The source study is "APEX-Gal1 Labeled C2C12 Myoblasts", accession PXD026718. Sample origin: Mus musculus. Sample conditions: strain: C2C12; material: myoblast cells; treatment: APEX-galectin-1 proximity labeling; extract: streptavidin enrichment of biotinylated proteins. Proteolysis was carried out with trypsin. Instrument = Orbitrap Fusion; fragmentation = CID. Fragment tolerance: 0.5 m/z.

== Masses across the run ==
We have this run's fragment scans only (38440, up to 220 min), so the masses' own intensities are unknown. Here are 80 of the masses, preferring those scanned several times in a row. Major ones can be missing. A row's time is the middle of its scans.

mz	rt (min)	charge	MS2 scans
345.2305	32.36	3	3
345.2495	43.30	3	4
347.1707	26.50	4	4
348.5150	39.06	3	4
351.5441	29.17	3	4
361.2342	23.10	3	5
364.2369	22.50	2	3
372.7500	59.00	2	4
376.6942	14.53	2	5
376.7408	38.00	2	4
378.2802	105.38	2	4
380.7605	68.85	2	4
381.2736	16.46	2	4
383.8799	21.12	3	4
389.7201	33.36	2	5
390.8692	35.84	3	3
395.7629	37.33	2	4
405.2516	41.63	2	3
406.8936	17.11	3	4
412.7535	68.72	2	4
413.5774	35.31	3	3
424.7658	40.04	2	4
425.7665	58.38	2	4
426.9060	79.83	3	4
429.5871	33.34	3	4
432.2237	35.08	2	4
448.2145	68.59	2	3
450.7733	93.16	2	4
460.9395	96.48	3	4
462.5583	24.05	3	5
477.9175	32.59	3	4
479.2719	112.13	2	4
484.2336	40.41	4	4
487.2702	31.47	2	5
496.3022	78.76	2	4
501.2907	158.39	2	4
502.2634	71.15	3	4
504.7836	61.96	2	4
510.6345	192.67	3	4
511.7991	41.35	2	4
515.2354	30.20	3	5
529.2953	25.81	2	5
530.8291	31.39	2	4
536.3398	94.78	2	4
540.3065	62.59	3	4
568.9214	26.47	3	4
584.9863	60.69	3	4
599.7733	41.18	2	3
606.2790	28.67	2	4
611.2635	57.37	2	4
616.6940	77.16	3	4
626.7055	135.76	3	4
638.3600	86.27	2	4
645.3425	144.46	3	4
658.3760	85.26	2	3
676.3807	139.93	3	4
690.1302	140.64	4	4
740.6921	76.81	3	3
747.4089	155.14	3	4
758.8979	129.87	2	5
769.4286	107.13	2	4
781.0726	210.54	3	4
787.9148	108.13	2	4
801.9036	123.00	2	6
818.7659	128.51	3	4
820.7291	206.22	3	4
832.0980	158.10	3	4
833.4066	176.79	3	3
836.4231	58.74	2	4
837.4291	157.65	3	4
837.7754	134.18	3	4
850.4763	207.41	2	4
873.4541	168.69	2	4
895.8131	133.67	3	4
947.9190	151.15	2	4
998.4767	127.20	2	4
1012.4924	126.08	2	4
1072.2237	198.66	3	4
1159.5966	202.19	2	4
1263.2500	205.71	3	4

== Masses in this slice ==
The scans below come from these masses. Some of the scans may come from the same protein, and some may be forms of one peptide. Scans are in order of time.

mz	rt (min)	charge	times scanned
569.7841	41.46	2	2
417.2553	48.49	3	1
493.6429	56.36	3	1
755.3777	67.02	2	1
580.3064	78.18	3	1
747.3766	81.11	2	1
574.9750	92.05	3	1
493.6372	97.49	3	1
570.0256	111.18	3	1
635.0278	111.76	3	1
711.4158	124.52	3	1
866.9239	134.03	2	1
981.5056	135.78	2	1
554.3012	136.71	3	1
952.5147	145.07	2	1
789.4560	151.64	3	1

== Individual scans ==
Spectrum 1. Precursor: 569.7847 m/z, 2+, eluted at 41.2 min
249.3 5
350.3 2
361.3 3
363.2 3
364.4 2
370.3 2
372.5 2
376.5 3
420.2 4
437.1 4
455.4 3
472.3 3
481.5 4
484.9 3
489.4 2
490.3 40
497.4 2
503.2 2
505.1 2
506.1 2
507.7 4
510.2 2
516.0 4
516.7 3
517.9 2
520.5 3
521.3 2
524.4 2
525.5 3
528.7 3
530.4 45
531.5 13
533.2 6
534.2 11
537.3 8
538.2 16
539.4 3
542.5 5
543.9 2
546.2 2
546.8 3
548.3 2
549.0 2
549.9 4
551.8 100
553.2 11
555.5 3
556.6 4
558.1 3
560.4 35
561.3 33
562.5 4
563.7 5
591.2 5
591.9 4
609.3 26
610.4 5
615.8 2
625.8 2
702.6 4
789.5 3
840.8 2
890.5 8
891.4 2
ID: TM[+15.9949]TSGDPGK[+229.1629]
Assignment confidence: 0.95
Source protein: Retinoic acid early-inducible protein 1-epsilon (Raet1e, Q9CZQ6)
Marked peaks:
mz,ion
530.4,y3
789.5,y6
890.5,y7
350.3,b3
609.3,b6
591.2,b6-H2O
560.4,parent-H2O(2+)
531.5,y3 iso1
610.4,b6 iso1
891.4,y7 iso1

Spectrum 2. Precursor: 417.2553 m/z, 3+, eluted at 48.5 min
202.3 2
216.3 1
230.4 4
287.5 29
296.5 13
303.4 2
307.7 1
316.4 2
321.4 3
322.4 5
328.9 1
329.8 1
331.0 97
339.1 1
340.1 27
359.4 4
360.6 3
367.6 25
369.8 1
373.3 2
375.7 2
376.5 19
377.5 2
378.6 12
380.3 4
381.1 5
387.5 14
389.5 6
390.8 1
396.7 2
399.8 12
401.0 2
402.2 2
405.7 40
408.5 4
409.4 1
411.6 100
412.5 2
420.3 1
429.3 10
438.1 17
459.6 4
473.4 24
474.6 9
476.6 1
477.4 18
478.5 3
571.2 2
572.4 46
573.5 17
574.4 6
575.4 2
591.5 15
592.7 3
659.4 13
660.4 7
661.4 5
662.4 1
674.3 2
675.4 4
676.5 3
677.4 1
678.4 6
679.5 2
ID: DK[+229.1629]VSNTK[+229.1629]
Assignment confidence: 0.90
Source protein: Retinoic acid early-inducible protein 1-epsilon (Raet1e, Q9CZQ6) (or a close relative)
Marked peaks:
mz,ion
376.5,y1
477.4,y2
591.5,y3
296.5,y3(2+)
678.4,y4
340.1,y4(2+)
389.5,y5(2+)
473.4,b2
572.4,b3
659.4,b4
387.5,b5(2+)
438.1,b6(2+)
359.4,y1-NH3
378.6,b5-H2O(2+)
411.6,parent-H2O(3+)
377.5,y1 iso1
474.6,b2 iso1
478.5,y2 iso1
573.5,b3 iso1
660.4,b4 iso1
679.5,y4 iso1

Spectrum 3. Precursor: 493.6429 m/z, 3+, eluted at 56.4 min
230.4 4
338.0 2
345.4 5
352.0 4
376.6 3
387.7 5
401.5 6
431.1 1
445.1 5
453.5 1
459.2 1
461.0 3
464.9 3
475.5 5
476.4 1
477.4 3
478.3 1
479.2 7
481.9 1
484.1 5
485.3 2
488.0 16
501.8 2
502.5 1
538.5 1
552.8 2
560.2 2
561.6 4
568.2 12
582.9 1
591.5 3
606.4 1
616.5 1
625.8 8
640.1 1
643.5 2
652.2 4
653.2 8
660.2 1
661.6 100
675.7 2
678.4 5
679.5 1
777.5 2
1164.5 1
Compared with scan 2, this peptide measures about 229.16 Da heavier. Shared peaks include that scan's y1, y2, y3 and y4. Moved by the same mass, divided by the ion's charge: scan 2's b5(2+) to 501.8, b6(2+) to 552.8.
ID: [+229.1629]-DK[+229.1629]VSNTK[+229.1629]
Assignment confidence: 0.99
Source protein: Retinoic acid early-inducible protein 1-epsilon (Raet1e, Q9CZQ6) (or a close relative)
Marked peaks:
mz,ion
376.6,y1
477.4,y2
591.5,y3
678.4,y4
568.2,y6(2+)
345.4,b1
352.0,b2(2+)
401.5,b3(2+)
445.1,b4(2+)
501.8,b5(2+)
552.8,b6(2+)
661.6,y4-NH3
488.0,parent-H2O(3+)
478.3,y2 iso1
679.5,y4 iso1

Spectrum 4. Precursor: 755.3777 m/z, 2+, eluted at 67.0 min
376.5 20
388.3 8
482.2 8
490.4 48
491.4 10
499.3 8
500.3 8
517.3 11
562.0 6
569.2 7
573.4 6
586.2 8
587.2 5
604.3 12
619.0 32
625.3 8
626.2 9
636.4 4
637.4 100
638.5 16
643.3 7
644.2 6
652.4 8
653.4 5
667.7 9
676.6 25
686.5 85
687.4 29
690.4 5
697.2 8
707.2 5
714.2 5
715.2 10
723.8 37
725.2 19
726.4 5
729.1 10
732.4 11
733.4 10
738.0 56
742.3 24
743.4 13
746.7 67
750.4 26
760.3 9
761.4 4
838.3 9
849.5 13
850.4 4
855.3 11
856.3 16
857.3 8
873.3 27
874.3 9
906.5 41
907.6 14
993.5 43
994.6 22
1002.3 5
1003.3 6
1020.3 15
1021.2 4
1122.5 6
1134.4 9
ID: SANDESGVIM[+15.9949]NK[+229.1629]
Assignment confidence: 0.99
Source protein: Retinoic acid early-inducible protein 1-epsilon (Raet1e, Q9CZQ6) (or a close relative)
Marked peaks:
mz,ion
376.5,y1
490.4,y2
637.4,y3
750.4,y4
849.5,y5
906.5,y6
993.5,y7
1122.5,y8
562.0,y8(2+)
676.6,y10(2+)
517.3,b5
604.3,b6
760.3,b8
873.3,b9
1020.3,b10
1134.4,b11
499.3,b5-H2O
500.3,b5-NH3
586.2,b6-H2O
643.3,b7-H2O
742.3,b8-H2O
855.3,b9-H2O
856.3,b9-NH3
1002.3,b10-H2O
1003.3,b10-NH3
732.4,y4-H2O or a8
746.7,parent-H2O(2+)
491.4,y2 iso1
638.5,y3 iso1
743.4,b8-H2O iso1
761.4,b8 iso1
850.4,y5 iso1
857.3,b9-NH3 iso1
874.3,b9 iso1
907.6,y6 iso1
994.6,y7 iso1
1021.2,b10 iso1

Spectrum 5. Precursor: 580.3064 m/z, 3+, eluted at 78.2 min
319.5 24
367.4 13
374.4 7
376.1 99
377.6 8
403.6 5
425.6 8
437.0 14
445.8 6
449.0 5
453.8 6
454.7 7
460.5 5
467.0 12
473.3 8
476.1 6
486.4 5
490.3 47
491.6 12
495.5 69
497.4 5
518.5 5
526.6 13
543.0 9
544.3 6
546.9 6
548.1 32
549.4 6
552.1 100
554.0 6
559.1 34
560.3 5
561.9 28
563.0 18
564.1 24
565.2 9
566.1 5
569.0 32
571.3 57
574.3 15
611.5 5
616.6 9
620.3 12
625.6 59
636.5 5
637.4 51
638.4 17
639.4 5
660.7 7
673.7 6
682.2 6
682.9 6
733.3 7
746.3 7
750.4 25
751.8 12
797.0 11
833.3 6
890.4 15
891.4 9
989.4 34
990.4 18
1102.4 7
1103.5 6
Against scan 4, the neutral mass is about 229.16 Da heavier. Shared peaks include scan 4's y1, y2, y3, y4 and y8(2+). Moved by the same mass: scan 4's b5 to 746.3, b6 to 833.3, b8 to 989.4, b9 to 1102.4.
ID: [+229.1629]-SANDESGVIM[+15.9949]NK[+229.1629]
Assignment confidence: 0.99
Source protein: Retinoic acid early-inducible protein 1-epsilon (Raet1e, Q9CZQ6) (or a close relative)
Marked peaks:
mz,ion
376.1,y1
490.3,y2
637.4,y3
750.4,y4
453.8,y6(2+)
497.4,y7(2+)
561.9,y8(2+)
746.3,b5
833.3,b6
890.4,b7
989.4,b8
495.5,b8(2+)
1102.4,b9
552.1,b9(2+)
625.6,b10(2+)
473.3,y2-NH3
620.3,y3-NH3
733.3,y4-NH3
543.0,b9-H2O(2+)
574.3,parent-H2O(3+)
638.4,y3 iso1
891.4,b7 iso1
990.4,b8 iso1
1103.5,b9 iso1

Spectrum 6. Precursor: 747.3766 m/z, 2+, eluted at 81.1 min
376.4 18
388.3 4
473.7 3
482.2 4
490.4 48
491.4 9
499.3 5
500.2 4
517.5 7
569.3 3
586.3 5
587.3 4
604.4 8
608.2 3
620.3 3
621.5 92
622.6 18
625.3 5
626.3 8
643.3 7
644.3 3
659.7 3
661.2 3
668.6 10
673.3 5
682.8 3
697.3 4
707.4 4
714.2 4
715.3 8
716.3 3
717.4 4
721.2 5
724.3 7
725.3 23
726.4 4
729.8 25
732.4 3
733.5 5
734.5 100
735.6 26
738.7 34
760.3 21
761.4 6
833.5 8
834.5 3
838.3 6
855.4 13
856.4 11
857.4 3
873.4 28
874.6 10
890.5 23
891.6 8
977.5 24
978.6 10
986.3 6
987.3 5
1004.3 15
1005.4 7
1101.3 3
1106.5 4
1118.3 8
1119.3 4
Against scan 4, this peptide measures about 16.00 Da lighter. Recurring here: that scan's b8, b9, y1 and y2. Shifted by that mass: scan 4's b10 to 1004.3, b11 to 1118.3, y3 to 621.5, y4 to 734.5, y5 to 833.5.
ID: SANDESGVIMNK[+229.1629]
Assignment confidence: 0.99
Source protein: Retinoic acid early-inducible protein 1-epsilon (Raet1e, Q9CZQ6) (or a close relative)
Marked peaks:
mz,ion
376.4,y1
490.4,y2
621.5,y3
734.5,y4
833.5,y5
890.5,y6
977.5,y7
1106.5,y8
668.6,y10(2+)
388.3,b4
661.2,b7
760.3,b8
873.4,b9
1004.3,b10
1118.3,b11
717.4,y4-NH3
499.3,b5-H2O
586.3,b6-H2O
643.3,b7-H2O
855.4,b9-H2O
604.4,b6 or y3-NH3
738.7,parent-H2O(2+)
491.4,y2 iso1
622.6,y3 iso1
735.6,y4 iso1
761.4,b8 iso1
834.5,y5 iso1
874.6,b9 iso1
891.6,y6 iso1
978.6,y7 iso1
1005.4,b10 iso1
1119.3,b11 iso1

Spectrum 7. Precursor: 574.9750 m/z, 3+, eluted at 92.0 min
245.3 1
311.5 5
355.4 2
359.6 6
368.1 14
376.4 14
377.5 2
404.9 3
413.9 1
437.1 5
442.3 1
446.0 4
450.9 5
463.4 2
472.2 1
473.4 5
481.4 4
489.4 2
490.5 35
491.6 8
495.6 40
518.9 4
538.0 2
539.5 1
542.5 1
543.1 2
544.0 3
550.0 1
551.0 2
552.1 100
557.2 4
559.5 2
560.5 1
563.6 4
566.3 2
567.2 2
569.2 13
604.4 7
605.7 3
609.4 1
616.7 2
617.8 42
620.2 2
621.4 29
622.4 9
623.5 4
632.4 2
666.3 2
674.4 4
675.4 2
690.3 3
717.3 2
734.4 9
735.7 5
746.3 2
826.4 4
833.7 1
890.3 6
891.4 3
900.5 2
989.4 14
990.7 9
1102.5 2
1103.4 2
Against scan 6, the neutral mass is about 229.16 Da heavier. The peaks in common include scan 6's y1, y2, y3 and y4. Moved by the same mass: scan 6's b7 to 890.3, b8 to 989.4, b9 to 1102.5.
ID: [+229.1629]-SANDESGVIMNK[+229.1629]
Assignment confidence: 0.99
Source protein: Retinoic acid early-inducible protein 1-epsilon (Raet1e, Q9CZQ6) (or a close relative)
Marked peaks:
mz,ion
376.4,y1
490.5,y2
621.4,y3
734.4,y4
368.1,y4(2+)
489.4,y7(2+)
746.3,b5
890.3,b7
989.4,b8
495.6,b8(2+)
1102.5,b9
552.1,b9(2+)
617.8,b10(2+)
674.4,b11(2+)
473.4,y2-NH3
604.4,y3-NH3
717.3,y4-NH3
569.2,parent-H2O(3+)
377.5,y1 iso1
491.6,y2 iso1
622.4,y3 iso1
891.4,b7 iso1
1103.4,b9 iso1

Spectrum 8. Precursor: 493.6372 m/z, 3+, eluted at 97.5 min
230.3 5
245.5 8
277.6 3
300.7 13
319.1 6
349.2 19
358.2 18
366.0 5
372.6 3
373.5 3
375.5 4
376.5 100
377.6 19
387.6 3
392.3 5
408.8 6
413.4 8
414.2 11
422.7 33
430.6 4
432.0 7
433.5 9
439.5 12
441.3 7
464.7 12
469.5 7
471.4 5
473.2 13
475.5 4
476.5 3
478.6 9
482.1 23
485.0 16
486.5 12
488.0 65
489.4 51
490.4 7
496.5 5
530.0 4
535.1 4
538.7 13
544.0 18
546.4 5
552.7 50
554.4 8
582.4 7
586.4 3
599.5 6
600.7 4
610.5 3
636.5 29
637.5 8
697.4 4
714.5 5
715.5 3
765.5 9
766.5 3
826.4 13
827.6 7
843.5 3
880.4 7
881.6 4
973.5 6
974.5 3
ID: QK[+229.1629]IDEFLK[+229.1629]
Assignment confidence: 0.98
Source protein: Retinoic acid early-inducible protein 1-epsilon (Raet1e, Q9CZQ6) (or a close relative)
Marked peaks:
mz,ion
376.5,y1
489.4,y2
245.5,y2(2+)
636.5,y3
765.5,y4
599.5,b3
714.5,b4
843.5,b5
422.7,b5(2+)
552.7,b7(2+)
471.4,y2-H2O
469.5,b2-NH3
582.4,b3-NH3
413.4,b5-H2O(2+)
358.2,b4(2+) or y1-H2O
488.0,parent-H2O(3+)
377.6,y1 iso1
490.4,y2 iso1
637.5,y3 iso1
715.5,b4 iso1
766.5,y4 iso1

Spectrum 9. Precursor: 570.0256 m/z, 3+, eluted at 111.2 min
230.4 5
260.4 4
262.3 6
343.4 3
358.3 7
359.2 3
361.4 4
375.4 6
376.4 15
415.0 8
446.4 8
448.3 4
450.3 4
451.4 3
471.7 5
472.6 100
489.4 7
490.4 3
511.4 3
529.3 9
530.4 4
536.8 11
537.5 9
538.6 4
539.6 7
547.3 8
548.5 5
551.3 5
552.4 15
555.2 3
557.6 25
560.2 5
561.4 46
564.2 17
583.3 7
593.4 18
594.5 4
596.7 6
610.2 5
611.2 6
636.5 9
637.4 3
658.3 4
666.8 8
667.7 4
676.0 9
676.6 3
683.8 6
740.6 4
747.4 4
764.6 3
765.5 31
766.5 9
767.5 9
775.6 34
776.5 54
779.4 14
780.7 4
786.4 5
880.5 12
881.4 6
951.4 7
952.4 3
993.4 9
Relative to scan 8, this peptide measures about 229.17 Da heavier. Shared peaks include that scan's y1, y2, y3 and y4. Shifted by that mass, divided by the ion's charge: scan 8's b5(2+) to 536.8, b7(2+) to 666.8.
ID: [+229.1629]-QK[+229.1629]IDEFLK[+229.1629]
Assignment confidence: 0.99
Source protein: Retinoic acid early-inducible protein 1-epsilon (Raet1e, Q9CZQ6) (or a close relative)
Marked peaks:
mz,ion
376.4,y1
489.4,y2
636.5,y3
765.5,y4
880.5,y5
993.4,y6
676.0,y7(2+)
415.0,b3(2+)
472.6,b4(2+)
536.8,b5(2+)
666.8,b7(2+)
564.2,parent-H2O(3+)
637.4,y3 iso1
766.5,y4 iso1
881.4,y5 iso1

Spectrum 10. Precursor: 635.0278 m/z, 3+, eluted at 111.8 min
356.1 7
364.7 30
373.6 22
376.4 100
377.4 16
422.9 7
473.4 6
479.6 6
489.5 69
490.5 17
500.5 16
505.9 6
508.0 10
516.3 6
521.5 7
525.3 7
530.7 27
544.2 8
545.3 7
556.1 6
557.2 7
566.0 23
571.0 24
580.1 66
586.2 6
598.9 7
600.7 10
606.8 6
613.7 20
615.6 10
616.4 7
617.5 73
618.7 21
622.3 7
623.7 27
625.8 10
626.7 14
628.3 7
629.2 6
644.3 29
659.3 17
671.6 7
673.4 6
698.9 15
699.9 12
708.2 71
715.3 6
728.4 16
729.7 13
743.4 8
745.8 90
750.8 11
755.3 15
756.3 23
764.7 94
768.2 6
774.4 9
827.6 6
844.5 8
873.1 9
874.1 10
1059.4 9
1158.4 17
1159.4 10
ID: WK[+229.1629]DDGDLVQQLK[+229.1629]
Assignment confidence: 0.99
Source protein: Retinoic acid early-inducible protein 1-epsilon (Raet1e, Q9CZQ6)
Marked peaks:
mz,ion
376.4,y1
489.5,y2
617.5,y3
745.8,y4
373.6,y4(2+)
844.5,y5
422.9,y5(2+)
479.6,y6(2+)
544.2,b2
659.3,b3
774.4,b4
1059.4,b7
530.7,b7(2+)
580.1,b8(2+)
644.3,b9(2+)
708.2,b10(2+)
764.7,b11(2+)
827.6,y5-NH3
671.6,y10-H2O(2+)
521.5,b7-H2O(2+)
571.0,b8-H2O(2+)
698.9,b10-H2O(2+)
377.4,y1 iso1
490.5,y2 iso1

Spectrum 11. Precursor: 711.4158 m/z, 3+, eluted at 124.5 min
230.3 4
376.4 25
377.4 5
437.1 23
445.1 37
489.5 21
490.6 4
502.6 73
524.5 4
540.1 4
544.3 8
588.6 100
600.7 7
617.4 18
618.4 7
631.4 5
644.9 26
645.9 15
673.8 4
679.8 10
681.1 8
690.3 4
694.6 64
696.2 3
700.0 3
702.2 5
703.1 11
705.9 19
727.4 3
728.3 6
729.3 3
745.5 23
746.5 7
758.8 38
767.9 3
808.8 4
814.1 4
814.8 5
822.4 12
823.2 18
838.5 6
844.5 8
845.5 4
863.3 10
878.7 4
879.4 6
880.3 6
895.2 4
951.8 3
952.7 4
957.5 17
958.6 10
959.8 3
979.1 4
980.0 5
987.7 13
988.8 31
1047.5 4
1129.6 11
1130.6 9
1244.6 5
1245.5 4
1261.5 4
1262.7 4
Relative to scan 10, this peptide measures about 229.16 Da heavier. Recurring here: scan 10's y1, y2, y3, y4 and y5. Moved by the same mass, divided by the ion's charge: that scan's b7(2+) to 644.9, b8(2+) to 694.6, b9(2+) to 758.8, b10(2+) to 822.4.
ID: [+229.1629]-WK[+229.1629]DDGDLVQQLK[+229.1629]
Assignment confidence: 0.99
Source protein: Retinoic acid early-inducible protein 1-epsilon (Raet1e, Q9CZQ6)
Marked peaks:
mz,ion
376.4,y1
489.5,y2
617.4,y3
745.5,y4
844.5,y5
957.5,y6
1129.6,y8
1244.6,y9
445.1,b3(2+)
502.6,b4(2+)
588.6,b6(2+)
644.9,b7(2+)
694.6,b8(2+)
758.8,b9(2+)
822.4,b10(2+)
727.4,y4-H2O
705.9,parent-H2O(3+)
377.4,y1 iso1
490.6,y2 iso1
618.4,y3 iso1
746.5,y4 iso1
845.5,y5 iso1
958.6,y6 iso1
1130.6,y8 iso1
1245.5,y9 iso1

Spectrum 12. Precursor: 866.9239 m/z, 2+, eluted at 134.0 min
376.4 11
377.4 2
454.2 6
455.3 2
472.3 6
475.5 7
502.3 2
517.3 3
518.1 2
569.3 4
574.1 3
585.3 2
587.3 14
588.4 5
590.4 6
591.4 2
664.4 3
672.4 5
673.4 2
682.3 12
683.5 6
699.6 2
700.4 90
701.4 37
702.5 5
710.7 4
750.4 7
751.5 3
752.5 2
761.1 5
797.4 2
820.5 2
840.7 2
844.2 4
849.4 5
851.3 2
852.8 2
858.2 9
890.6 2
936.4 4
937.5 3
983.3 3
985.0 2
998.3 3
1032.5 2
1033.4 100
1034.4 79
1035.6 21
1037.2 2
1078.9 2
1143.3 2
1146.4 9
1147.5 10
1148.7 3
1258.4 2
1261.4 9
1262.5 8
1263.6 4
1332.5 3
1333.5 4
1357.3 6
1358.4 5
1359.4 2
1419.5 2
ID: DPTSADLPWC[+57.0215]DVK[+229.1629]
Assignment confidence: 0.99
Source protein: Retinoic acid early-inducible protein 1-epsilon (Raet1e, Q9CZQ6)
Marked peaks:
mz,ion
376.4,y1
475.5,y2
590.4,y3
750.4,y4
936.4,y5
1033.4,y6
517.3,y6(2+)
1146.4,y7
1261.4,y8
761.1,y11(2+)
472.3,b5
587.3,b6
700.4,b7
797.4,b8
454.2,b5-H2O
569.3,b6-H2O
682.3,b7-H2O
672.4,a7
858.2,parent-H2O(2+)
377.4,y1 iso1
455.3,b5-H2O iso1
588.4,b6 iso1
591.4,y3 iso1
683.5,b7-H2O iso1
701.4,b7 iso1
751.5,y4 iso1
937.5,y5 iso1
1034.4,y6 iso1
1262.5,y8 iso1

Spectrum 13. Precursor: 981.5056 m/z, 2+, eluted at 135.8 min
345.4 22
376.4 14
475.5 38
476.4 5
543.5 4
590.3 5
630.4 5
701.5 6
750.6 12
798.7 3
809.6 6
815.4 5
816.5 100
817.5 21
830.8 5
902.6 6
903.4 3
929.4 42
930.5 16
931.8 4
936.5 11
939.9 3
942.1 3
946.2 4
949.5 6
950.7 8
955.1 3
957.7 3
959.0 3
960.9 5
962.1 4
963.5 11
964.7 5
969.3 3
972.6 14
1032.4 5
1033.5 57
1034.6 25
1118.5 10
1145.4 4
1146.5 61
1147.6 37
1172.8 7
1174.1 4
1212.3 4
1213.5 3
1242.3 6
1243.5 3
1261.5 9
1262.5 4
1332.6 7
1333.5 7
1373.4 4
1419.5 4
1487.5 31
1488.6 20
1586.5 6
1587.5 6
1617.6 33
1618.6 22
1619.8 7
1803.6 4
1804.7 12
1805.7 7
Compared with scan 12, this peptide measures about 229.16 Da heavier. Recurring here: scan 12's y1, y2, y3, y4, y5, y6, y7 and y8. Moved by the same mass: that scan's b6 to 816.5, b7 to 929.4.
ID: [+229.1629]-DPTSADLPWC[+57.0215]DVK[+229.1629]
Assignment confidence: 0.99
Source protein: Retinoic acid early-inducible protein 1-epsilon (Raet1e, Q9CZQ6)
Marked peaks:
mz,ion
376.4,y1
475.5,y2
590.3,y3
750.6,y4
936.5,y5
1033.5,y6
1146.5,y7
1261.5,y8
1332.6,y9
1617.6,y12
809.6,y12(2+)
345.4,b1
543.5,b3
630.4,b4
816.5,b6
929.4,b7
1487.5,b11
972.6,parent-H2O(2+)
476.4,y2 iso1
817.5,b6 iso1
930.5,b7 iso1
1034.6,y6 iso1
1147.6,y7 iso1
1262.5,y8 iso1
1333.5,y9 iso1
1488.6,b11 iso1
1618.6,y12 iso1

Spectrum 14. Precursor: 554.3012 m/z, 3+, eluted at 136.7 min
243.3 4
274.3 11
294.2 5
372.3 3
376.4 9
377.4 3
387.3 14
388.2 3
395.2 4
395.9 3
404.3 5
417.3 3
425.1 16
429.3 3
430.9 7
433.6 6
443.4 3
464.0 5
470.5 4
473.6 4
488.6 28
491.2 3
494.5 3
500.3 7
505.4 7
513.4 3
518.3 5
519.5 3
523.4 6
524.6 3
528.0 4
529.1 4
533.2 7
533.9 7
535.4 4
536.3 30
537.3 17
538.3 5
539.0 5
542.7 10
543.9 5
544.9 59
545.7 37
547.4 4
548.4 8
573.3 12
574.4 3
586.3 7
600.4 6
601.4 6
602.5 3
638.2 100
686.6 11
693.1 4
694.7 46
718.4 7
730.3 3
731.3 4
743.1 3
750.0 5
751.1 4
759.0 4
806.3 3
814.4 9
ID: SGELWLDAYLHK[+229.1629]
Assignment confidence: 0.99
Source protein: Acyl-CoA 6-desaturase (Fads2, Q9Z0R9)
Marked peaks:
mz,ion
376.4,y1
513.4,y2
488.6,y6(2+)
544.9,y7(2+)
638.2,y8(2+)
694.7,y9(2+)
274.3,b3
387.3,b4
573.3,b5
686.6,b6
548.4,parent-H2O(3+)
377.4,y1 iso1
388.2,b4 iso1
574.4,b5 iso1

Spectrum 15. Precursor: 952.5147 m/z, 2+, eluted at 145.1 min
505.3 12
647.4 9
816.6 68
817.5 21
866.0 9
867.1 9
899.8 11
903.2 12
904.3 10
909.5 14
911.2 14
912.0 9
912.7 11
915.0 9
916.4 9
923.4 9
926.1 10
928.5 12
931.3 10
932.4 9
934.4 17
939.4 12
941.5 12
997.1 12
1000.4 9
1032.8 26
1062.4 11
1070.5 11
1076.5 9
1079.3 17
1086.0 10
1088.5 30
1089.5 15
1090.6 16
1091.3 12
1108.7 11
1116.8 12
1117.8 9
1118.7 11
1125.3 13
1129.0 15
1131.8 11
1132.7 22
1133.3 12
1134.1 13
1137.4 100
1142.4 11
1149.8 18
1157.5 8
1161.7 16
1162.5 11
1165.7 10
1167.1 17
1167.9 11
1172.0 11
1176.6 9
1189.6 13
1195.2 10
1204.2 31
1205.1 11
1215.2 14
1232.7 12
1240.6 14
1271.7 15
ID: LDLDLTSDSQPPVFK[+229.1629]
Assignment confidence: 0.45
Other possibilities: other, probability 0.55
Source protein: Transcription intermediary factor 1-beta (Trim28, Q62318), if the peptide is right
Marked peaks:
mz,ion
816.6,y5
1088.5,b10
505.3,y2-H2O
1070.5,b10-H2O
817.5,y5 iso1
1089.5,b10 iso1

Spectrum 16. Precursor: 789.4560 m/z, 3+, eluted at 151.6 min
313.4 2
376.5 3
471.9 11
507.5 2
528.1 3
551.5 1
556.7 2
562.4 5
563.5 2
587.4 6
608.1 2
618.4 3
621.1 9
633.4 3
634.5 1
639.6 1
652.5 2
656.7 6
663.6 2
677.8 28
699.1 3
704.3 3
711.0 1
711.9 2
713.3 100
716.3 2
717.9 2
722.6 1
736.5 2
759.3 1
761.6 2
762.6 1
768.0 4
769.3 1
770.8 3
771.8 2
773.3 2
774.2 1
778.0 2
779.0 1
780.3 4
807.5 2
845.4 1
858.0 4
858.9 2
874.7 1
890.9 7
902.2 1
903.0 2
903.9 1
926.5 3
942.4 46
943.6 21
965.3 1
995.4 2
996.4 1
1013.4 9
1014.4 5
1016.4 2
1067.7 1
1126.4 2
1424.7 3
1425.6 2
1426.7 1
ID: FLK[+229.1629]PLLIGELAPEEPSLDR
Assignment confidence: 0.99
Source protein: Acyl-CoA 6-desaturase (Fads2, Q9Z0R9)
Marked peaks:
mz,ion
587.4,y5
942.4,y8
1013.4,y9
507.5,y9(2+)
1126.4,y10
656.7,y12(2+)
618.4,b3
528.1,b7(2+)
621.1,b9(2+)
677.8,b10(2+)
1424.7,b11
890.9,b14(2+)
713.3,y13(2+) or b11(2+)
943.6,y8 iso1
1014.4,y9 iso1

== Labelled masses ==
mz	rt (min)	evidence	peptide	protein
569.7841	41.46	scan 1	TM[+15.9949]TSGDPGK[+229.1629]	Raet1e
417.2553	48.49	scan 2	DK[+229.1629]VSNTK[+229.1629]	Raet1e (or a close relative)
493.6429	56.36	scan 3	[+229.1629]-DK[+229.1629]VSNTK[+229.1629]	Raet1e (or a close relative)
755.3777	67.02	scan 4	SANDESGVIM[+15.9949]NK[+229.1629]	Raet1e (or a close relative)
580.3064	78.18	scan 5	[+229.1629]-SANDESGVIM[+15.9949]NK[+229.1629]	Raet1e (or a close relative)
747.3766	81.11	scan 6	SANDESGVIMNK[+229.1629]	Raet1e (or a close relative)
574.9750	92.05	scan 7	[+229.1629]-SANDESGVIMNK[+229.1629]	Raet1e (or a close relative)
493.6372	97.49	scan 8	QK[+229.1629]IDEFLK[+229.1629]	Raet1e (or a close relative)
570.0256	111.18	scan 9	[+229.1629]-QK[+229.1629]IDEFLK[+229.1629]	Raet1e (or a close relative)
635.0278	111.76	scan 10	WK[+229.1629]DDGDLVQQLK[+229.1629]	Raet1e
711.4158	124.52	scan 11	[+229.1629]-WK[+229.1629]DDGDLVQQLK[+229.1629]	Raet1e
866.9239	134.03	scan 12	DPTSADLPWC[+57.0215]DVK[+229.1629]	Raet1e
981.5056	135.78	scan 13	[+229.1629]-DPTSADLPWC[+57.0215]DVK[+229.1629]	Raet1e
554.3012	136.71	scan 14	SGELWLDAYLHK[+229.1629]	Fads2
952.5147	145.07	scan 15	LDLDLTSDSQPPVFK[+229.1629] (only a guess)	Trim28, if the peptide is right
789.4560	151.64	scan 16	FLK[+229.1629]PLLIGELAPEEPSLDR	Fads2

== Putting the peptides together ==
- Scans 1, 2, 3, 4, 5, 6, 7, 8, 9, 10, 11, 12 and 13: 6 peptides of Retinoic acid early-inducible protein 1-epsilon (Raet1e, Q9CZQ6). These scans cover residues 43-55, 72-80, 102-108, 159-182 and 190-197 of its 251 residues. 3 of the peptides could also come from a close relative.
- Scans 14 and 16: 2 peptides of Acyl-CoA 6-desaturase (Fads2, Q9Z0R9). These scans cover residues 85-103 and 433-444 of its 444 residues.